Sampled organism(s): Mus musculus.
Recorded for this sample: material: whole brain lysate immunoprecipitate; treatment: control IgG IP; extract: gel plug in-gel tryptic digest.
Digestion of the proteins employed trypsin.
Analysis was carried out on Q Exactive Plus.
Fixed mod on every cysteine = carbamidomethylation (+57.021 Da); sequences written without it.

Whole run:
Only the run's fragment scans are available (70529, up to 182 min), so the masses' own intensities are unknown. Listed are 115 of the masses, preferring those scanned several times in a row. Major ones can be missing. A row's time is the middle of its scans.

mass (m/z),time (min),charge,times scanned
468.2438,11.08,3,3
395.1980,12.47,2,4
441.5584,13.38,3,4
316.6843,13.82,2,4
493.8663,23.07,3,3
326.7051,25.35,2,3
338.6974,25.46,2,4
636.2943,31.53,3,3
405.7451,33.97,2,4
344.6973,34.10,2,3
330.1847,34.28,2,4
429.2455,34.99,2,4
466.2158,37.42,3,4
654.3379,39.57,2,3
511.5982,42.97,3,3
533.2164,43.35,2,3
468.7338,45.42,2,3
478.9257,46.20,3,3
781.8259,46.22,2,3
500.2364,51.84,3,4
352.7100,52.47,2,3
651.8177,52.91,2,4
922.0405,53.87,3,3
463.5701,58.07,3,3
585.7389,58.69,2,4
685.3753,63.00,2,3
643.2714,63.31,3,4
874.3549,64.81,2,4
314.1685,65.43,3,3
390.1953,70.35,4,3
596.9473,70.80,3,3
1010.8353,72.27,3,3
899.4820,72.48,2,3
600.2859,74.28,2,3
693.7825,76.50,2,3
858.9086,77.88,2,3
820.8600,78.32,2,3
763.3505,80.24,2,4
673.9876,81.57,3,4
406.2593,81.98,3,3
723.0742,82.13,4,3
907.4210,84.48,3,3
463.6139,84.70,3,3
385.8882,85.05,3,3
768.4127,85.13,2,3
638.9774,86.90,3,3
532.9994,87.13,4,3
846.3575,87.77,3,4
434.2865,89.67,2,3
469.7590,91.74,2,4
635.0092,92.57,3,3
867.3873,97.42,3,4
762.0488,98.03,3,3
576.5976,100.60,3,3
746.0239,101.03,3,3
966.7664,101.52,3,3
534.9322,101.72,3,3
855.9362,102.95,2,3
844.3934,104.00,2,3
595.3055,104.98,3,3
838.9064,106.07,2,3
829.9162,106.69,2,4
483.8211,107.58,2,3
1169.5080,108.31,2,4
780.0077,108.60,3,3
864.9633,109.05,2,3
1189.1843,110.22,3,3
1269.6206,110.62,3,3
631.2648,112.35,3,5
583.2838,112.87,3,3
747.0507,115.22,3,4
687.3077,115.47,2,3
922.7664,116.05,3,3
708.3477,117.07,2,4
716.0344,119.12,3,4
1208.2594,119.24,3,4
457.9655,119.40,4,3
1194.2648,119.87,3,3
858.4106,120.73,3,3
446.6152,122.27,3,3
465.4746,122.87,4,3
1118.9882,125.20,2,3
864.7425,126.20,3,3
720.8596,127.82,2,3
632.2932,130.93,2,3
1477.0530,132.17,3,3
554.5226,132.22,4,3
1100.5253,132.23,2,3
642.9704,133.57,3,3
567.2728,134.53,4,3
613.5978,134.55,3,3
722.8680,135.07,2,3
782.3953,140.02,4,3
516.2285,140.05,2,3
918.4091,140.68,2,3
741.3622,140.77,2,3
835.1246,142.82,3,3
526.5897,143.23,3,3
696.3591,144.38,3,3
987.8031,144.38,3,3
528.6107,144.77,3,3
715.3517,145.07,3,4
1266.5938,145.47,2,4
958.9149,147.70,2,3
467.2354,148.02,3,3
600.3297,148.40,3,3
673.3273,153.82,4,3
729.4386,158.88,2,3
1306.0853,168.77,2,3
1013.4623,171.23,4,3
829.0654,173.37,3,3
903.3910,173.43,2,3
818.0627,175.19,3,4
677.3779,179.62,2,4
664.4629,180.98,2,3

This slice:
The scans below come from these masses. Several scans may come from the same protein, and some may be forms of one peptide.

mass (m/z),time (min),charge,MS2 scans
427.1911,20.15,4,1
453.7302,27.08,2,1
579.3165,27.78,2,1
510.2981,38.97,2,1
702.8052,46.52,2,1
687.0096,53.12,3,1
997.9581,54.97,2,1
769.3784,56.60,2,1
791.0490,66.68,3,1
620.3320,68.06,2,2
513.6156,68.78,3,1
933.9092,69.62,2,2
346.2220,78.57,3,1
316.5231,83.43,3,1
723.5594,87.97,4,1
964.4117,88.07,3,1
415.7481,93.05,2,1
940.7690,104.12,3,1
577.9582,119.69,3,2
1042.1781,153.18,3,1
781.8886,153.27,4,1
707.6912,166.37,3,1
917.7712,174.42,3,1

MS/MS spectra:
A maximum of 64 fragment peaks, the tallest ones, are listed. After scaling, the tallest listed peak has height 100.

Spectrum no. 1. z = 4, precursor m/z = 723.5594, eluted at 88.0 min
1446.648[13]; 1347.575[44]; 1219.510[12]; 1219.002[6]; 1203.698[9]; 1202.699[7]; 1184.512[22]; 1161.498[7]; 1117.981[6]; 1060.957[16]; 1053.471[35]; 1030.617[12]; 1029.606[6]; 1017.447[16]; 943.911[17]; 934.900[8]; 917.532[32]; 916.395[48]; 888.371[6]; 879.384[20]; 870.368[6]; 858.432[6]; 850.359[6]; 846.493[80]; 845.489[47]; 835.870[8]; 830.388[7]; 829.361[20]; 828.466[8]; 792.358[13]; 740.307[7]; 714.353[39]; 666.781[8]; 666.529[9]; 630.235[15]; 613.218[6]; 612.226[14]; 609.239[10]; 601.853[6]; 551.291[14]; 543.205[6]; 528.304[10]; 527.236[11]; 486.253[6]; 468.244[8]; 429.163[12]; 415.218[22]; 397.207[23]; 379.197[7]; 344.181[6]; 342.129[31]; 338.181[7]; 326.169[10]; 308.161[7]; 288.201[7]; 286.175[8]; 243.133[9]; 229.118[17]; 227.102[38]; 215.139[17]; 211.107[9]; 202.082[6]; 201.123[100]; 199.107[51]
Identified fragments: 199.107 int. PE-CO, 201.123 a2, 202.082 int. SN, 211.107 b2-H2O, 227.102 int. PE, 229.118 b2, 308.161 b3-H2O, 326.169 b3, 338.181 y2, 342.129 int. PED, 429.163 int. PEDS, 527.236 y8^2, 543.205 int. PEDSN, 551.291 y4, 630.235 int. PEDSNS, 666.529 y22^4, 666.781 y22^4 isotope, 714.353 y5, 792.358 y12^2, 835.870 y13^2, 870.368 y14-H2O^2, 879.384 y14^2, 888.371 y22^3, 934.900 y15-H2O^2, 943.911 y15^2, 1017.447 y16^2, 1053.471 y8, 1060.957 y17^2, 1117.981 y18^2, 1161.498 y19^2, 1184.512 y9, 1219.002 y20^2, 1219.510 y20^2 isotope, 1347.575 y10, 1446.648 y11
Top hit: EVPEDSNSFESSHVYMHSDYNVYR
Estimated confidence: near certain

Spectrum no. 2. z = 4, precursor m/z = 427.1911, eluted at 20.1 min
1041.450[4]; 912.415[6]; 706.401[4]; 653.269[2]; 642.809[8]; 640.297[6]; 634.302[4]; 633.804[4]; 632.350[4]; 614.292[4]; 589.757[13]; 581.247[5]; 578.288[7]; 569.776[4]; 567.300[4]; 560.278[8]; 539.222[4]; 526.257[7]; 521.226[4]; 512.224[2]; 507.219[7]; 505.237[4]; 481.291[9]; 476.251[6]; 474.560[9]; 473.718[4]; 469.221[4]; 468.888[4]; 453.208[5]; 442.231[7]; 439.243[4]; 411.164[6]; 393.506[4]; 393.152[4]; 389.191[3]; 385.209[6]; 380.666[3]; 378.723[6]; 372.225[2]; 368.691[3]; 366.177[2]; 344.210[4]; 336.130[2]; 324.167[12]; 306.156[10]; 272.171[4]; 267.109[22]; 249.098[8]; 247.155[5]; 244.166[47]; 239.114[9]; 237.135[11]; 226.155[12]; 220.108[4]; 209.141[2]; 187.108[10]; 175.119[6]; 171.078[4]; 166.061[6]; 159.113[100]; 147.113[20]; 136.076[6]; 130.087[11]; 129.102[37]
Identified fragments: 129.102 y1-H2O, 130.087 y1-NH3, 136.076 imm Y, 147.113 y1, 159.113 a2, 187.108 b2, 209.141 int. VH-CO, 226.155 y2-H2O, 237.135 int. VH, 239.114 int. HE-CO, 244.166 y2, 249.098 int. HE-H2O, 267.109 int. HE, 306.156 b3-H2O, 324.167 b3, 366.177 int. VHE, 380.666 y12^4, 385.209 y6-H3PO4^2, 393.152 y3-H2O, 411.164 y3, 442.231 y7-H3PO4^2, 453.208 b4, 476.251 y4-H3PO4, 507.219 y12^3, 578.288 y10-H3PO4^2, 632.350 y5-H3PO4, 642.809 y11-H3PO4^2
Top hit: SVHESGQNHRYS(+79.97)PK
Estimated confidence: near certain

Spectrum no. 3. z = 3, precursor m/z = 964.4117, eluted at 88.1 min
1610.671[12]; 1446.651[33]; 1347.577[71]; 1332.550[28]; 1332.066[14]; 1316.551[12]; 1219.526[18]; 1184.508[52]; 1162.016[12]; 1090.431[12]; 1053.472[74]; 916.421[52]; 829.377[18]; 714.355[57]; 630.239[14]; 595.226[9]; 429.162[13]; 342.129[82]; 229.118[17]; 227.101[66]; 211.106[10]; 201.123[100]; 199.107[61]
Same neutral mass as scan 1, at another charge and at about the same time. Shared peaks include that scan's b2, y5, y8, y9, y10 and y11.
Identified fragments: 199.107 int. PE-CO, 201.123 a2, 211.106 b2-H2O, 227.101 int. PE, 229.118 b2, 342.129 int. PED, 429.162 int. PEDS, 630.239 int. PEDSNS, 714.355 y5, 829.377 y6, 916.421 y7, 1053.472 y8, 1184.508 y9, 1332.066 y22^2, 1347.577 y10, 1446.651 y11
Top hit: EVPEDSNSFESSHVYMHSDYNVYR
Estimated confidence: very likely

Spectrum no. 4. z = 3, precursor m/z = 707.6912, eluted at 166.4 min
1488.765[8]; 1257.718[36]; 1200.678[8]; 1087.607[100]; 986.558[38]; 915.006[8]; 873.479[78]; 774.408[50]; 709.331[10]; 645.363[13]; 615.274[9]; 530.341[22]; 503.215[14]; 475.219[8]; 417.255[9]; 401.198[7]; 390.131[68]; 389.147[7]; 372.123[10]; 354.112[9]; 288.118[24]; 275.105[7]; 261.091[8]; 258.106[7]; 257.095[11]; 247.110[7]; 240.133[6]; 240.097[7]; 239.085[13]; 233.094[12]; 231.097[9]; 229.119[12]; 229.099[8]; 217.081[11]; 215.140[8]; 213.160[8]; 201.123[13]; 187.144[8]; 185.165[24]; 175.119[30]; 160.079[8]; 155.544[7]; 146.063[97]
Identified fragments: 146.063 a1, 175.119 y1, 185.165 int. IV-CO, 187.144 int. IT-CO, 201.123 int. DI-CO, 213.160 int. IV, 215.140 int. IT, 217.081 int. TD, 229.119 int. DI, 231.097 int. TE, 233.094 int. MT, 247.110 a2, 257.095 b2-H2O, 275.105 b2, 288.118 int. TEG, 372.123 b3-H2O, 390.131 b3, 417.255 y3, 475.219 a4, 503.215 b4, 530.341 y4, 645.363 y5, 774.408 y6, 873.479 y7, 986.558 y8, 1087.607 y9, 1200.678 y10, 1257.718 y11
Top hit: (+26.02)-M(+15.99)TDIMTEGITIVEDINKR
Estimated confidence: very likely

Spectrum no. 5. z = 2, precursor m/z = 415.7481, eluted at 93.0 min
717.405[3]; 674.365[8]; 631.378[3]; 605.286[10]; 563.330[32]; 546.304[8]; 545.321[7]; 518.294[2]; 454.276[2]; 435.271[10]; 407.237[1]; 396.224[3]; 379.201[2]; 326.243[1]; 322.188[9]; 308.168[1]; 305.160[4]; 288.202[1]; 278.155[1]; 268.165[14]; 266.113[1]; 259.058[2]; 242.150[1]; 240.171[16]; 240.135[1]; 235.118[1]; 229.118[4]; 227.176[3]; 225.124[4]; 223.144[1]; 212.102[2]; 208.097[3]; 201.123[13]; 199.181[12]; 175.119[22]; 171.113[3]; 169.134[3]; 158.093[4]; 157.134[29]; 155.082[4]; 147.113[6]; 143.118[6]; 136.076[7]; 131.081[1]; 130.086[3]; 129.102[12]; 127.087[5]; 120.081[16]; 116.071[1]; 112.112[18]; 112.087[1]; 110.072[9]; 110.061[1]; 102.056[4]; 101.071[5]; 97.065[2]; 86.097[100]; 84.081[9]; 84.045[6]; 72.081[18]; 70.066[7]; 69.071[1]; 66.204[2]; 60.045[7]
Identified fragments: 70.066 imm P, 84.045 imm Q-NH3, 86.097 imm L/I, 101.071 imm Q, 112.087 imm R-NH3, 120.081 imm F, 127.087 int. PG-CO, 155.082 int. PG, 158.093 y1-NH3, 175.119 y1, 240.171 a3, 268.165 b3, 288.202 y2, 379.201 b4-NH3, 396.224 b4, 407.237 parent-NH3^2, 435.271 y3, 545.321 y4-H2O, 546.304 y4-NH3, 563.330 y4, 717.405 y6
Top hit: LPGQFLR
Estimated confidence: very likely

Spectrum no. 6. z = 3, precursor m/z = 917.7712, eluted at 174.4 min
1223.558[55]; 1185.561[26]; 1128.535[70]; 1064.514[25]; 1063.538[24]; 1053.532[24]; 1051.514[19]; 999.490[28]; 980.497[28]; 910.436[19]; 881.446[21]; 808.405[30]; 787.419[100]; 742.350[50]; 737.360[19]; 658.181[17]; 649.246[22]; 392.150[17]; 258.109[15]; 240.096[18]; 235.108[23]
Identified fragments: no ion series assigned
Top hit: unidentified

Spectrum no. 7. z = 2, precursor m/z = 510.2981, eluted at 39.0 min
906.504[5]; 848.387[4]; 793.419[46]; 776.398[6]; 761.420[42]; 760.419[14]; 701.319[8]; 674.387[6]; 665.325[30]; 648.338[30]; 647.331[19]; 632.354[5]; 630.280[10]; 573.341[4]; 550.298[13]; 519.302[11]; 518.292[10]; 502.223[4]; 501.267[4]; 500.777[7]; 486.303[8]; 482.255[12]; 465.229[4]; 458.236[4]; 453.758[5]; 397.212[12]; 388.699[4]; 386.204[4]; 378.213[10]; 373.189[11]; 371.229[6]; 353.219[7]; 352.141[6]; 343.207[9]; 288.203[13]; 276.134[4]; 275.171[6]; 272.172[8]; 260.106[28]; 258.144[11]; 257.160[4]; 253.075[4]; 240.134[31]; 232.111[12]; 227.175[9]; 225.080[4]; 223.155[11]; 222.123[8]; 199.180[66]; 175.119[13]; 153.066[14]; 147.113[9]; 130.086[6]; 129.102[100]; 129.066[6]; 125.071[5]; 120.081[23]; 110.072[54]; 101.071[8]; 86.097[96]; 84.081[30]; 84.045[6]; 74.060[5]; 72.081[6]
Identified fragments: 84.045 imm Q-NH3, 84.081 imm K-NH3, 86.097 imm L/I, 101.071 imm Q, 120.081 imm F, 129.102 y1-H2O, 130.086 y1-NH3, 147.113 y1, 199.180 a2, 227.175 b2, 257.160 y2-H2O, 258.144 y2-NH3, 275.171 y2, 386.204 y3-NH3, 388.699 y6-NH3^2, 397.212 y6^2, 453.758 y7^2, 550.298 y4, 665.325 y5, 776.398 y6-NH3, 793.419 y6, 906.504 y7
Top hit: LIKDFQQK
Estimated confidence: near certain

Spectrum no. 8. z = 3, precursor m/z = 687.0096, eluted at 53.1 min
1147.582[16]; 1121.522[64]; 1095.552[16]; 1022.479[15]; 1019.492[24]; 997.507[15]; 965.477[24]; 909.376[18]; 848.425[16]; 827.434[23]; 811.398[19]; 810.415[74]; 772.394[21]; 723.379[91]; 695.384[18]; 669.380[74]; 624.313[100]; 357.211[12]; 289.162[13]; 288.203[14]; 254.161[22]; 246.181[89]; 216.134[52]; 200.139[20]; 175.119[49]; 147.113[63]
Identified fragments: 147.113 y1, 216.134 int. SK, 246.181 y2, 254.161 b2, 357.211 y3-H2O, 624.313 b6, 695.384 a7, 723.379 b7, 810.415 b8, 811.398 y15^2, 848.425 y7, 1121.522 y10
Top hit: RPSPGEVSKGDTMENVEVK
Estimated confidence: near certain

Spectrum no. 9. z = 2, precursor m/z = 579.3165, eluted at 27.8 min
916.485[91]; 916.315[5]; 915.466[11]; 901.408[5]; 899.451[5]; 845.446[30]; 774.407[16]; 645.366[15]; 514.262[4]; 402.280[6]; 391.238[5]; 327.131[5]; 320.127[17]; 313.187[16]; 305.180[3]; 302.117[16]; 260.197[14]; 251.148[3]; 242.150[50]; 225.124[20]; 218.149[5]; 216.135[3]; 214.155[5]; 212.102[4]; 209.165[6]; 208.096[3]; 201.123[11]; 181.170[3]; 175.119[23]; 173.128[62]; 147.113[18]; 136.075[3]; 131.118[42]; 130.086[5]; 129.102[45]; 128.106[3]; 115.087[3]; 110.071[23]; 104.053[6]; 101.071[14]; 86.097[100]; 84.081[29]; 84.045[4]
Identified fragments: 84.045 imm E-H2O, 84.081 imm K-NH3, 86.097 imm L/I, 101.071 imm Q, 175.119 y1, 214.155 a2, 225.124 b2-NH3, 242.150 b2, 313.187 b3, 402.280 y3, 514.262 y9-NH3^2, 645.366 y5, 774.407 y6, 845.446 y7, 899.451 y8-NH3, 916.485 y8
Top hit: LQAAENEKVR
Estimated confidence: near certain

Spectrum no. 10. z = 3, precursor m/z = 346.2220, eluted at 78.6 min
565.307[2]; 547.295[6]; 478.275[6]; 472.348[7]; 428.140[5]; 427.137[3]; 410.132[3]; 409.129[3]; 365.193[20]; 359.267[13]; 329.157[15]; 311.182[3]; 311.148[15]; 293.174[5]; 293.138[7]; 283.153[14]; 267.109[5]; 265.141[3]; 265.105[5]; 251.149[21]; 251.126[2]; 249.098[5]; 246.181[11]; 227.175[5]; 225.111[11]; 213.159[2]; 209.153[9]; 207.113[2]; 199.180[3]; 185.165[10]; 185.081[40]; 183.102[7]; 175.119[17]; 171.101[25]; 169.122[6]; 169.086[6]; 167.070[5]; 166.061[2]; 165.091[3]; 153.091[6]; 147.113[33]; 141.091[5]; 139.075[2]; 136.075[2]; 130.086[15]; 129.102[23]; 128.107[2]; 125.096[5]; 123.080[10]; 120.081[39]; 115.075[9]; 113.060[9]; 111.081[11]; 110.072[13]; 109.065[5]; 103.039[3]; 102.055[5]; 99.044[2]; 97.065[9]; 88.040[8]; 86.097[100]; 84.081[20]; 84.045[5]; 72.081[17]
Identified fragments: 72.081 imm V, 84.081 imm K-NH3, 86.097 imm L/I, 110.072 imm H, 129.102 y1-H2O, 130.086 y1-NH3, 147.113 y1, 183.102 b3^2, 185.165 int. LV-CO, 199.180 int. IL-CO, 213.159 int. LV, 227.175 int. IL, 246.181 y2, 251.149 b2, 283.153 b5^2, 359.267 y3, 365.193 b3, 472.348 y4, 478.275 b4, 547.295 b5-H2O, 565.307 b5
Top hit: IHNLSILVK
Estimated confidence: near certain

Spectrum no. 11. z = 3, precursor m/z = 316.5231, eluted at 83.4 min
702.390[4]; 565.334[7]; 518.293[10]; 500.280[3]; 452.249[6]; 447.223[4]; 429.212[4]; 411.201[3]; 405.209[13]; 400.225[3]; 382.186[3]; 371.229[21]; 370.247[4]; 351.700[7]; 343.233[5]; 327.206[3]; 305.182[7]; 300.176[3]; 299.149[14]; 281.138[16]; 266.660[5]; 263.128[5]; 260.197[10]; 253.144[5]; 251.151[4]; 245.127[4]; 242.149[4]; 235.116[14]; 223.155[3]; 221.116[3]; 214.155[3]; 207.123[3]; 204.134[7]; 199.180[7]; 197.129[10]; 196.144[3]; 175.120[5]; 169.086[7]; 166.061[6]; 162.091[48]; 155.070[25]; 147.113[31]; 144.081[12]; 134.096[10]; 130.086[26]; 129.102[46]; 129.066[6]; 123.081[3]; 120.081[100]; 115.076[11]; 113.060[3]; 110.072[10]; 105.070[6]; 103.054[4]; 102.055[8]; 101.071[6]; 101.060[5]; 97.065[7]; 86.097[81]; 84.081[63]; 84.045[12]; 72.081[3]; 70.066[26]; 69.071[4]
Identified fragments: 84.045 imm E-H2O, 84.081 imm K-NH3, 86.097 imm L/I, 101.071 imm Q, 102.055 imm E, 120.081 imm F, 129.102 y1-H2O, 130.086 y1-NH3, 147.113 y1, 162.091 a1, 214.155 int. LQ-CO, 242.149 int. LQ, 260.197 y2, 300.176 b2-H2O, 370.247 y3-H2O, 371.229 y3-NH3, 429.212 b3-H2O, 447.223 b3
Top hit: (+42.01)-FKELQIK
Estimated confidence: very likely

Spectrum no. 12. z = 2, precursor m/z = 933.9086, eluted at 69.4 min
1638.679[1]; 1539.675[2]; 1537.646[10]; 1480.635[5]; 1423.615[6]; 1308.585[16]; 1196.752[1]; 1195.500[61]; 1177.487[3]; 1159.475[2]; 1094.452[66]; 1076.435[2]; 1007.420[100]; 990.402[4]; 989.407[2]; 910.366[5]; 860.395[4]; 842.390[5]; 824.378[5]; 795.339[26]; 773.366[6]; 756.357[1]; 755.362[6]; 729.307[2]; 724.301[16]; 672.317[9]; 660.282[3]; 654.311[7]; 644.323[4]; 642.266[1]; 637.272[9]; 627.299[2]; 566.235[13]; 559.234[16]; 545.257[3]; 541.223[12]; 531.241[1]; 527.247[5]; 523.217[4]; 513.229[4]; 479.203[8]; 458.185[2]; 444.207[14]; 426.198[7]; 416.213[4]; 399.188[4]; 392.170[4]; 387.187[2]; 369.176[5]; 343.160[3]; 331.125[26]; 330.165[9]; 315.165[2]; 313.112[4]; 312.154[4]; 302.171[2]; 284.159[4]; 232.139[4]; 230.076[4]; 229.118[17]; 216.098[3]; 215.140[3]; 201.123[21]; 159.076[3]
Identified fragments: 159.076 int. TG, 201.123 a2, 215.140 int. LT, 216.098 int. TGG, 229.118 b2, 230.076 int. GGD, 232.139 y2, 302.171 a3, 312.154 b3-H2O, 330.165 b3, 331.125 int. TGGD, 343.160 int. GGDL, 369.176 b4-H2O, 387.187 b4, 392.170 y3, 416.213 a5, 426.198 b5-H2O, 444.207 b5, 479.203 y4, 531.241 a6, 541.223 b6-H2O, 559.234 b6, 566.235 y5, 637.272 y6, 644.323 a7, 654.311 b7-H2O, 672.317 b7, 724.301 y7, 755.362 b8-H2O, 773.366 b8, 795.339 y8, 842.390 b9-H2O, 860.395 b9, 910.366 y9, 989.407 y10-H2O, 990.402 y10-NH3, 1007.420 y10, 1076.435 y11-H2O, 1094.452 y11, 1177.487 y12-H2O, 1195.500 y12, 1308.585 y13, 1423.615 y14, 1480.635 y15, 1537.646 y16
Top hit: DLTGGDLTSPDASASSCGR
Estimated confidence: near certain

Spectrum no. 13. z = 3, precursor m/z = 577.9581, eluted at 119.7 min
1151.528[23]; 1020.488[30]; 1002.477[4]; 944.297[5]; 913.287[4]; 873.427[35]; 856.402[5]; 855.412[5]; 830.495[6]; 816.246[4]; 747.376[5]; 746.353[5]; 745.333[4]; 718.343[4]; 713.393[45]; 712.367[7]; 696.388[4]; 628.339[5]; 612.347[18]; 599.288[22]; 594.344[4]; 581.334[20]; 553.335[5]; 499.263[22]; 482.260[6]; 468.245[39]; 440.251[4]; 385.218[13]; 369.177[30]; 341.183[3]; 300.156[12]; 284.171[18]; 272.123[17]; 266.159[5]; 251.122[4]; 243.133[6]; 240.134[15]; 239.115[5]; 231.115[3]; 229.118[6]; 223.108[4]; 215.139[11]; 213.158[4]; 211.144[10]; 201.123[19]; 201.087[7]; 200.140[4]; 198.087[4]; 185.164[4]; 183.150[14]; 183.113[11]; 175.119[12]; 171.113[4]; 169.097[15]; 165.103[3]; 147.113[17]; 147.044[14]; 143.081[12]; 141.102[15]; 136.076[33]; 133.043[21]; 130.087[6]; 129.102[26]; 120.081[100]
Identified fragments: 120.081 imm F, 129.102 y1-H2O, 130.087 y1-NH3, 133.043 imm C(cam), 141.102 int. PA-CO, 143.081 int. AA, 147.113 y1, 169.097 int. PA, 183.150 a2, 201.087 int. AE, 201.123 int. EV-CO, 211.144 b2, 215.139 int. TL, 229.118 int. EV, 231.115 int. VM, 239.115 int. TH, 240.134 int. PAA, 266.159 y2-H2O, 272.123 int. AAE, 284.171 y2, 300.156 int. AEV, 369.177 int. PAAE, 385.218 y3, 468.245 int. PAAEV, 482.260 b5, 499.263 y4, 553.335 a6, 581.334 b6, 594.344 y5-H2O, 599.288 int. PAAEVM, 612.347 y5, 712.367 b7, 713.393 y6, 855.412 y7-H2O, 856.402 y7-NH3, 873.427 y7, 1002.477 y8-H2O, 1020.488 y8, 1151.528 y9
Top hit: LPAAEVMFCTLNTHK
Estimated confidence: near certain

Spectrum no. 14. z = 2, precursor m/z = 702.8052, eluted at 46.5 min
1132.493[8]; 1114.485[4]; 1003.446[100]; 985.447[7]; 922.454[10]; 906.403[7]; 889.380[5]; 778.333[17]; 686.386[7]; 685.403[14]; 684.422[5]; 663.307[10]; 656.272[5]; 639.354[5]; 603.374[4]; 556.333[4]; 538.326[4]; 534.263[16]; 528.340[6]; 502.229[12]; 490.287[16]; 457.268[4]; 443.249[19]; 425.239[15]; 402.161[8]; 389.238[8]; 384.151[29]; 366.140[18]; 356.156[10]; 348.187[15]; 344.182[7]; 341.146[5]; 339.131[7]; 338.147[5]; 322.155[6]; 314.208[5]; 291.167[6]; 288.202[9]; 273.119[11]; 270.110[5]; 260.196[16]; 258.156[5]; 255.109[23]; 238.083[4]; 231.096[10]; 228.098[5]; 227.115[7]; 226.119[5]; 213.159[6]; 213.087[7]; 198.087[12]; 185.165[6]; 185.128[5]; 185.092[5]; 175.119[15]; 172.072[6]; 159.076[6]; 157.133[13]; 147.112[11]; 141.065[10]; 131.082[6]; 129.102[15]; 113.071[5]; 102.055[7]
Identified fragments: 102.055 imm E, 129.102 y1-H2O, 131.082 int. GT-CO, 141.065 int. GT-H2O, 147.112 y1, 159.076 int. GT, 172.072 b3, 213.087 int. TE-H2O, 226.119 int. PQ, 231.096 int. TE, 255.109 b4-H2O, 273.119 b4, 291.167 y3, 341.146 int. PQD, 348.187 y4, 384.151 b5-H2O, 402.161 b5, 502.229 y9^2, 534.263 y5, 663.307 y6, 778.333 y7, 889.380 y8-NH3, 906.403 y8, 985.447 y9-H2O, 1003.446 y9, 1114.485 y10-H2O, 1132.493 y10
Top hit: GGGTEPQDEWGGSK
Estimated confidence: near certain

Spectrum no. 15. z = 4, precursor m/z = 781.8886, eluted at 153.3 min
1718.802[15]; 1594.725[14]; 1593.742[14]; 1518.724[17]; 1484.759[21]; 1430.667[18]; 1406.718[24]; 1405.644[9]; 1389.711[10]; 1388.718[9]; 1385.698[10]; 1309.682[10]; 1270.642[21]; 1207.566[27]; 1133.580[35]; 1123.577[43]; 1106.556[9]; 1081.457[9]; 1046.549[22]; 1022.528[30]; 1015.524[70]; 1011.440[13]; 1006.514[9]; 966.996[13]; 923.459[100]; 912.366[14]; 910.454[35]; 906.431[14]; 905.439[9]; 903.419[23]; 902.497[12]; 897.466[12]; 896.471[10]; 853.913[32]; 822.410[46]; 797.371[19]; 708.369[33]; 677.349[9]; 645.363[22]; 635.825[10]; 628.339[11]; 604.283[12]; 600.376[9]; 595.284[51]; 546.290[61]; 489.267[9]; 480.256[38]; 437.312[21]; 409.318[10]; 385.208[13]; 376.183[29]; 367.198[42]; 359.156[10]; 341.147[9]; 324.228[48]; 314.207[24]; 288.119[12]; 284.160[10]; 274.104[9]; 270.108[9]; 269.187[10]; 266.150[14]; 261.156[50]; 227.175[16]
Identified fragments: 266.150 int. PSV-H2O, 270.108 b3-H2O, 274.104 int. SAD, 284.160 int. PSV, 288.119 b3, 341.147 b4-H2O, 359.156 b4, 385.208 int. PSVT, 480.256 y4, 595.284 y5, 708.369 y6, 822.410 y7, 906.431 y8-NH3, 923.459 y8, 1022.528 y9, 1106.556 y10-NH3, 1123.577 y10, 1309.682 y12, 1388.718 y13-H2O, 1389.711 y13-NH3, 1406.718 y13, 1518.724 y28-NH3^2, 1718.802 b16
Top hit: AESADYSVTGHYPLNLPSVTVTNLDTFGR
Estimated confidence: very likely
Probable co-eluting peptide: SLLPLILYCHSGSGSLVGIDNK/3 at m/z 781.75, with 261.156 y2, 314.207 b3, 376.183 y3, 489.267 y4, 546.290 y5, 902.497 y9, 1046.549 y11, 1133.580 y12, 1270.642 y13, 1430.667 y14, 1593.742 y15

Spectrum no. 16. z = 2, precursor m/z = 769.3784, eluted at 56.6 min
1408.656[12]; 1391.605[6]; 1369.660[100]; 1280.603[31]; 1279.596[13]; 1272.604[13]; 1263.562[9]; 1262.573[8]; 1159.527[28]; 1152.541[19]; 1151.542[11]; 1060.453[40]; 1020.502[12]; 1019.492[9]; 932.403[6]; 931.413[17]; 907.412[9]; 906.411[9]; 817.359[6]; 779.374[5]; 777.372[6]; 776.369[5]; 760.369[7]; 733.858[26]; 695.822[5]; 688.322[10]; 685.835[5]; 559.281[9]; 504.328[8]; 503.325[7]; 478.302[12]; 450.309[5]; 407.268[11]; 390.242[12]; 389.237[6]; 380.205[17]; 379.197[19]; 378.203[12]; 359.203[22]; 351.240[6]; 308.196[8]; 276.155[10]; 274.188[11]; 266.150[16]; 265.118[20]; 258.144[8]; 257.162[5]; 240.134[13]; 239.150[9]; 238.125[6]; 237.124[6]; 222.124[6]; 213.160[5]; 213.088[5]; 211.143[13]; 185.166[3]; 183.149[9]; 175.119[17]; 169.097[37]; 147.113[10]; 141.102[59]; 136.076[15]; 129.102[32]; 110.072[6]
Identified fragments: 141.102 a2, 169.097 b2, 175.119 y1, 183.149 int. PL-CO, 185.166 int. LV-CO, 211.143 int. PL, 213.160 int. LV, 266.150 b3, 308.196 int. PPL, 359.203 y3, 407.268 int. PPLV, 450.309 a5, 478.302 b5, 559.281 y5, 688.322 y6, 733.858 y13^2, 760.369 parent-H2O^2, 931.413 y8, 1060.453 y9, 1159.527 y10, 1272.604 y11, 1369.660 y12
Top hit: APPLVENEEAEPSR
Estimated confidence: near certain

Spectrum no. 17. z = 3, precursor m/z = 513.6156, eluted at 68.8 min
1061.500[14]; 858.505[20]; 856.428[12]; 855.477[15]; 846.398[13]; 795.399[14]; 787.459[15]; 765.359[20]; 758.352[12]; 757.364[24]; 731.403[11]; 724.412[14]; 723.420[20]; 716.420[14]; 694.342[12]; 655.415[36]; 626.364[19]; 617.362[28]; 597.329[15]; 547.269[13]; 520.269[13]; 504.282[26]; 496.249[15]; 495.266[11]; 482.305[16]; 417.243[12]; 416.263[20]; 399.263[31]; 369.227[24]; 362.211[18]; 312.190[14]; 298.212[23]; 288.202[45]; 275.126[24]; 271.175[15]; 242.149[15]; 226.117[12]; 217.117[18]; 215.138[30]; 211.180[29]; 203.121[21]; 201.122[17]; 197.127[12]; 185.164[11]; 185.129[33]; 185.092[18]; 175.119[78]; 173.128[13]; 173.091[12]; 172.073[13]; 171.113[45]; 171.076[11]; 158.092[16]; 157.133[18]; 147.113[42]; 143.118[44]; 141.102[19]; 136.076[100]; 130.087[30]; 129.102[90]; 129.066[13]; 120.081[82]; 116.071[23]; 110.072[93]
Identified fragments: 110.072 imm H, 129.102 y1-H2O, 130.087 y1-NH3, 147.113 y1, 172.073 b2, 417.243 y4, 504.282 y5, 617.362 y6, 716.420 y7, 787.459 y8, 858.505 y9
Top hit: NGTSALHAAVLSGNVK
Estimated confidence: near certain

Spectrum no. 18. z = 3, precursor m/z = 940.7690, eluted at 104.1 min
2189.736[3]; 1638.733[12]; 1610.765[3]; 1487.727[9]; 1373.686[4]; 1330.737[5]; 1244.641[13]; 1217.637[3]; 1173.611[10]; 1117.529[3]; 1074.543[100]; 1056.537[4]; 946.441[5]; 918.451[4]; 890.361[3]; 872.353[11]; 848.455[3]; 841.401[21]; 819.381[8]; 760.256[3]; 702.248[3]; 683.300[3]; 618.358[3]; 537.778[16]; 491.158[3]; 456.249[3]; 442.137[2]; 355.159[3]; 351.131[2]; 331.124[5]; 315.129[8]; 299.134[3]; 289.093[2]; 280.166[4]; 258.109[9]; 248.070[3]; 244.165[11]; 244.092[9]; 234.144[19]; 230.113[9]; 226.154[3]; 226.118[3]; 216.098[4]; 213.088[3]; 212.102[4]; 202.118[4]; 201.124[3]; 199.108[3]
Identified fragments: 201.124 int. LS, 202.118 a2, 212.102 b2-H2O, 213.088 b2-NH3, 216.098 int. SQ, 230.113 b2, 234.144 y2, 244.092 int. QD, 248.070 int. SC, 299.134 b3-H2O, 315.129 int. NEA, 331.124 int. SQD, 491.158 int. SCQD, 537.778 y9^2, 618.358 y5, 702.248 b6-H2O, 760.256 b7-NH3, 848.455 y7, 872.353 b8-H2O, 890.361 b8, 1056.537 y9-H2O, 1074.543 y9, 1173.611 y10, 1244.641 y11, 1373.686 y12, 1487.727 y13
Top hit: QTSCQDGLSQDLNEAVPETERLDSK
Estimated confidence: very likely

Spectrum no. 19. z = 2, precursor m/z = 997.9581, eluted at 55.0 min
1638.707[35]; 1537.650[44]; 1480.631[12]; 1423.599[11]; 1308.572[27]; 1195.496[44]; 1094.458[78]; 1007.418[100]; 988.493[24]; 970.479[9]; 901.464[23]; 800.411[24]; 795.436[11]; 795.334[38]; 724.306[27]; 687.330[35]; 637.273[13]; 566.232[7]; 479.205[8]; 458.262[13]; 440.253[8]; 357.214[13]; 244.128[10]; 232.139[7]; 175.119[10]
Compared with scan 12, this peptide measures about 128.10 Da heavier. The peaks in common include that scan's y8, y10, y11, y12, y13, y14, y15 and y16. Shifted by that mass: that scan's b2 to 357.214 (b3 here), b3 to 458.262 (b4 here), b6 to 687.330 (b7 here), b7 to 800.411 (b8 here), b8 to 901.464 (b9 here).
Identified fragments: 175.119 y1, 232.139 y2, 244.128 b2, 357.214 b3, 440.253 b4-H2O, 458.262 b4, 479.205 y4, 566.232 y5, 637.273 y6, 687.330 b7, 724.306 y7, 795.334 y8, 800.411 b8, 901.464 b9, 970.479 b10-H2O, 988.493 b10, 1007.418 y10, 1094.458 y11, 1195.496 y12, 1308.572 y13, 1423.599 y14, 1480.631 y15, 1537.650 y16, 1638.707 y17
Top hit: KDLTGGDLTSPDASASSCGR
Estimated confidence: near certain

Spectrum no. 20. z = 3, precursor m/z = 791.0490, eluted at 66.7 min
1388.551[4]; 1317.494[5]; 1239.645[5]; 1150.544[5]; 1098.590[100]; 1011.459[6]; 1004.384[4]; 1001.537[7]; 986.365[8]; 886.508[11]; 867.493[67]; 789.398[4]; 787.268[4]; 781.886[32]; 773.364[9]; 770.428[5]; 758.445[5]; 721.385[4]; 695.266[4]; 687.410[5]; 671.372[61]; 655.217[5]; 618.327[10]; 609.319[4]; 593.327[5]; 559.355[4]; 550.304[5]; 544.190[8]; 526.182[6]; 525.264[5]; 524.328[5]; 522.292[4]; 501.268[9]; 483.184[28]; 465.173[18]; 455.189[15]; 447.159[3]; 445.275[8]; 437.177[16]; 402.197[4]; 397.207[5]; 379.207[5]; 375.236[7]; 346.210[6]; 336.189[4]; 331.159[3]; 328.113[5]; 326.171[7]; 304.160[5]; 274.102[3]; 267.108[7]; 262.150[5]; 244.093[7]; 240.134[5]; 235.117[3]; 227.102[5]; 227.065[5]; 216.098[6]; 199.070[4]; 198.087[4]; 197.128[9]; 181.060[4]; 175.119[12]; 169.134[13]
Identified fragments: 216.098 a2, 227.065 b2-NH3, 244.093 b2, 274.102 int. SDA, 326.171 int. VPE, 328.113 b3-NH3, 331.159 int. KSD, 336.189 y6^2, 346.210 y3, 397.207 int. PEVA, 402.197 int. KSDA, 445.275 y4, 522.292 int. PVPEV, 525.264 int. PEVAQ, 544.190 b5-NH3, 593.327 int. PVPEVA, 671.372 y6, 770.428 y7, 787.268 b7-H2O, 867.493 y8, 986.365 b9-H2O, 1004.384 b9, 1239.645 y12, 1317.494 b12-NH3, 1388.551 b13-NH3
Top hit: QDTDTEDAQKSDAVPVPEVAQK
Estimated confidence: very likely

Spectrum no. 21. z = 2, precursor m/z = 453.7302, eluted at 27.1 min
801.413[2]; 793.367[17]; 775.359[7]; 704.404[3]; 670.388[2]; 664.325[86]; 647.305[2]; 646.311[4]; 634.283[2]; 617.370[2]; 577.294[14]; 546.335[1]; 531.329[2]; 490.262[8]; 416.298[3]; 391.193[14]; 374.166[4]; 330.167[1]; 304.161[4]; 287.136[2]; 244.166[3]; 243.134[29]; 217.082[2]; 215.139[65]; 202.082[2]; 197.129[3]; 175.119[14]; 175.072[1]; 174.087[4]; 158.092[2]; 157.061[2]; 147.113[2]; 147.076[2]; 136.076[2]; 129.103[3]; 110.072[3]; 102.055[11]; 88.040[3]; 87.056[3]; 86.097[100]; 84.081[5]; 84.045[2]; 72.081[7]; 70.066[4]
Identified fragments: 72.081 imm V, 84.045 imm E-H2O, 86.097 imm L/I, 102.055 imm E, 147.076 int. SS-CO, 157.061 int. SS-H2O, 158.092 y1-NH3, 175.072 int. SS, 175.119 y1, 215.139 a2, 217.082 int. ES, 243.134 b2, 287.136 y2-NH3, 304.161 y2, 330.167 b3, 374.166 y3-NH3, 391.193 y3, 490.262 y4, 577.294 y5, 646.311 y6-H2O, 647.305 y6-NH3, 664.325 y6, 775.359 y7-H2O, 793.367 y7
Top hit: LESSVSER
Estimated confidence: near certain

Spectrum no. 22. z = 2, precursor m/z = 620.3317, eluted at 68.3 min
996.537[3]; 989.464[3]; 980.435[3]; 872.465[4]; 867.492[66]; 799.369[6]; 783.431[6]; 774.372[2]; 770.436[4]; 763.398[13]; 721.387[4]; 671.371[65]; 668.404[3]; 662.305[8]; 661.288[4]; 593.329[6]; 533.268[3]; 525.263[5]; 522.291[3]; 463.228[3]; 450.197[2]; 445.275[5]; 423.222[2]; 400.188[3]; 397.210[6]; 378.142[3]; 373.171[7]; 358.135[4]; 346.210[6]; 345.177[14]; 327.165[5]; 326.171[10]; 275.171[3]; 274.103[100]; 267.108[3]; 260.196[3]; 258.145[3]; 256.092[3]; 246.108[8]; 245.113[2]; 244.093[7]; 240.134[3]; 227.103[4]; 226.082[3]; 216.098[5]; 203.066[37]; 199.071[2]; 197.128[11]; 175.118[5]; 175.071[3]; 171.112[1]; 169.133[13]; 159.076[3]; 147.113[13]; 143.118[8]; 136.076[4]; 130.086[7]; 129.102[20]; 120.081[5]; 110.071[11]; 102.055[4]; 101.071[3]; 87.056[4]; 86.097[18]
Against scan 20, this peptide measures about 1131.48 Da lighter. The peaks in common include that scan's y3, y4, y6, y7 and y8.
Identified fragments: 101.071 imm Q, 102.055 imm E, 129.102 y1-H2O, 130.086 y1-NH3, 143.118 int. AV-CO, 147.113 y1, 169.133 int. VP-CO, 171.112 int. AV, 175.071 a2, 197.128 int. VP, 203.066 b2, 227.103 int. PE, 246.108 a3, 256.092 b3-H2O, 258.145 y2-NH3, 274.103 b3, 275.171 y2, 326.171 int. VPE, 345.177 a4, 346.210 y3, 373.171 b4, 397.210 int. PEVA, 423.222 int. PVPE, 445.275 y4, 522.291 int. PVPEV, 525.263 int. PEVAQ, 593.329 int. PVPEVA, 671.371 y6, 770.436 y7, 867.492 y8
Top hit: SDAVPVPEVAQK
Estimated confidence: near certain

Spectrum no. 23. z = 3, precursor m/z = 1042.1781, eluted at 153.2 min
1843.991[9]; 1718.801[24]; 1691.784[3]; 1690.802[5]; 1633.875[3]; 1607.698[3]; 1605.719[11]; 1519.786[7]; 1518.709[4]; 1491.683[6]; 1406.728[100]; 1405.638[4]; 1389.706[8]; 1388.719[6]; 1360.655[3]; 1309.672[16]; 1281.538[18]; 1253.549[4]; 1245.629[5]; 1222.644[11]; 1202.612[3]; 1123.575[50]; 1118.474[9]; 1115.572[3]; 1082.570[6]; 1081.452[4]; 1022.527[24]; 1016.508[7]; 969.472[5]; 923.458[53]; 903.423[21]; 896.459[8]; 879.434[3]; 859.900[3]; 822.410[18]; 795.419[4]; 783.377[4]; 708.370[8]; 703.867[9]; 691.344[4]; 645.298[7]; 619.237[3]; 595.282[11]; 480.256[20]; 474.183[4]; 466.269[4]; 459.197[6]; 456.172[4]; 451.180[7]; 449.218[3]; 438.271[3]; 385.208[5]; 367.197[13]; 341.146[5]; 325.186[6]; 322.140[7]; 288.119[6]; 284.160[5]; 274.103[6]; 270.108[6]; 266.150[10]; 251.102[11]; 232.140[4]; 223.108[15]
The same neutral mass as scan 15, in a different charge state and at about the same time. The peaks in common include scan 15's y5, y6, y7, y8, y9, y10, y12 and y13.
Identified fragments: 232.140 y2, 266.150 int. PSV-H2O, 270.108 b3-H2O, 274.103 int. SAD, 284.160 int. PSV, 288.119 b3, 325.186 int. PLN, 341.146 b4-H2O, 385.208 int. PSVT, 438.271 int. PLNL, 456.172 b5-H2O, 459.197 int. TGHY, 474.183 b5, 480.256 y4, 595.282 y5, 619.237 b6-H2O, 691.344 y6-NH3, 703.867 y13^2, 708.370 y6, 822.410 y7, 859.900 b16^2, 923.458 y8, 1022.527 y9, 1118.474 b11, 1123.575 y10, 1222.644 y11, 1253.549 a12, 1281.538 b12, 1309.672 y12, 1388.719 y13-H2O, 1389.706 y13-NH3, 1406.728 y13, 1491.683 b14, 1605.719 b15, 1690.802 a16, 1718.801 b16, 1843.991 y17
Top hit: AESADYSVTGHYPLNLPSVTVTNLDTFGR
Estimated confidence: near certain
Probable co-eluting peptide: SYAEIEQTITLDHSEGFSVLPDELCAAK/3 at m/z 1041.83, with 251.102 b2, 322.140 b3, 449.218 y4, 451.180 b4, 903.423 y8, 1016.508 y9, 1115.572 y10, 1202.612 y11

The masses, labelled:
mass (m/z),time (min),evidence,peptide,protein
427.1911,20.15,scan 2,SVHESGQNHRYS(+79.97)PK,Ppp1r9a
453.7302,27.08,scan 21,LESSVSER,Ppp1r9a
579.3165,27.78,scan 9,LQAAENEKVR,Ppp1r9a
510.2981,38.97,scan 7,LIKDFQQK,Ppp1r9a
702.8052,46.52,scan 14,GGGTEPQDEWGGSK,Ppp1r9a
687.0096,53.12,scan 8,RPSPGEVSKGDTMENVEVK,Ppp1r9a
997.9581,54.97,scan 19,KDLTGGDLTSPDASASSCGR,Ppp1r9a
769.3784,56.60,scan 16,APPLVENEEAEPSR,Gipc1
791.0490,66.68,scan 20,QDTDTEDAQKSDAVPVPEVAQK,Ppp1r9a
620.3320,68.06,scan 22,SDAVPVPEVAQK,Ppp1r9a
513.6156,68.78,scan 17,NGTSALHAAVLSGNVK,Ankrd29
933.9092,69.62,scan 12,DLTGGDLTSPDASASSCGR,Ppp1r9a
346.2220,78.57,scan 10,IHNLSILVK,Ccdc88a
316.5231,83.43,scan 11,(+42.01)-FKELQIK,Ppp1r9a (or a close relative)
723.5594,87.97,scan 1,EVPEDSNSFESSHVYMHSDYNVYR,Ppp1r9a
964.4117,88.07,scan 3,EVPEDSNSFESSHVYMHSDYNVYR,Ppp1r9a
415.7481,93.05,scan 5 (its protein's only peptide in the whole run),LPGQFLR,Nonsense-mediated mRNA decay factor (A0ABJ3HNX3) (rests on one peptide)
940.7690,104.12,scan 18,QTSCQDGLSQDLNEAVPETERLDSK,Ppp1r9a
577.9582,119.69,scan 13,LPAAEVMFCTLNTHK,Gipc1
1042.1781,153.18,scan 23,AESADYSVTGHYPLNLPSVTVTNLDTFGR,Ppp1r9a
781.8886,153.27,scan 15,AESADYSVTGHYPLNLPSVTVTNLDTFGR,Ppp1r9a
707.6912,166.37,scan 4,(+26.02)-M(+15.99)TDIMTEGITIVEDINKR,Stxbp1
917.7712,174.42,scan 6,unknown,-

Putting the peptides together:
- Scans 1, 2, 3, 7, 8, 9, 11, 12, 14, 15, 18, 19, 20, 21, 22 and 23: 14 peptides of Neurabin-1 (Ppp1r9a, H3BJD6). These scans cover residues 116-123, 149-162, 166-179, 223-251, 264-285, 363-406, 681-687, 702-711, 771-778 and 839-882 of its 1292 residues. 1 of the peptides could also come from a close relative.
- Scans 13 and 16: 2 peptides of PDZ domain-containing protein GIPC1 (Gipc1, Q9Z0G0). These scans cover residues 11-24 and 92-106 of its 333 residues.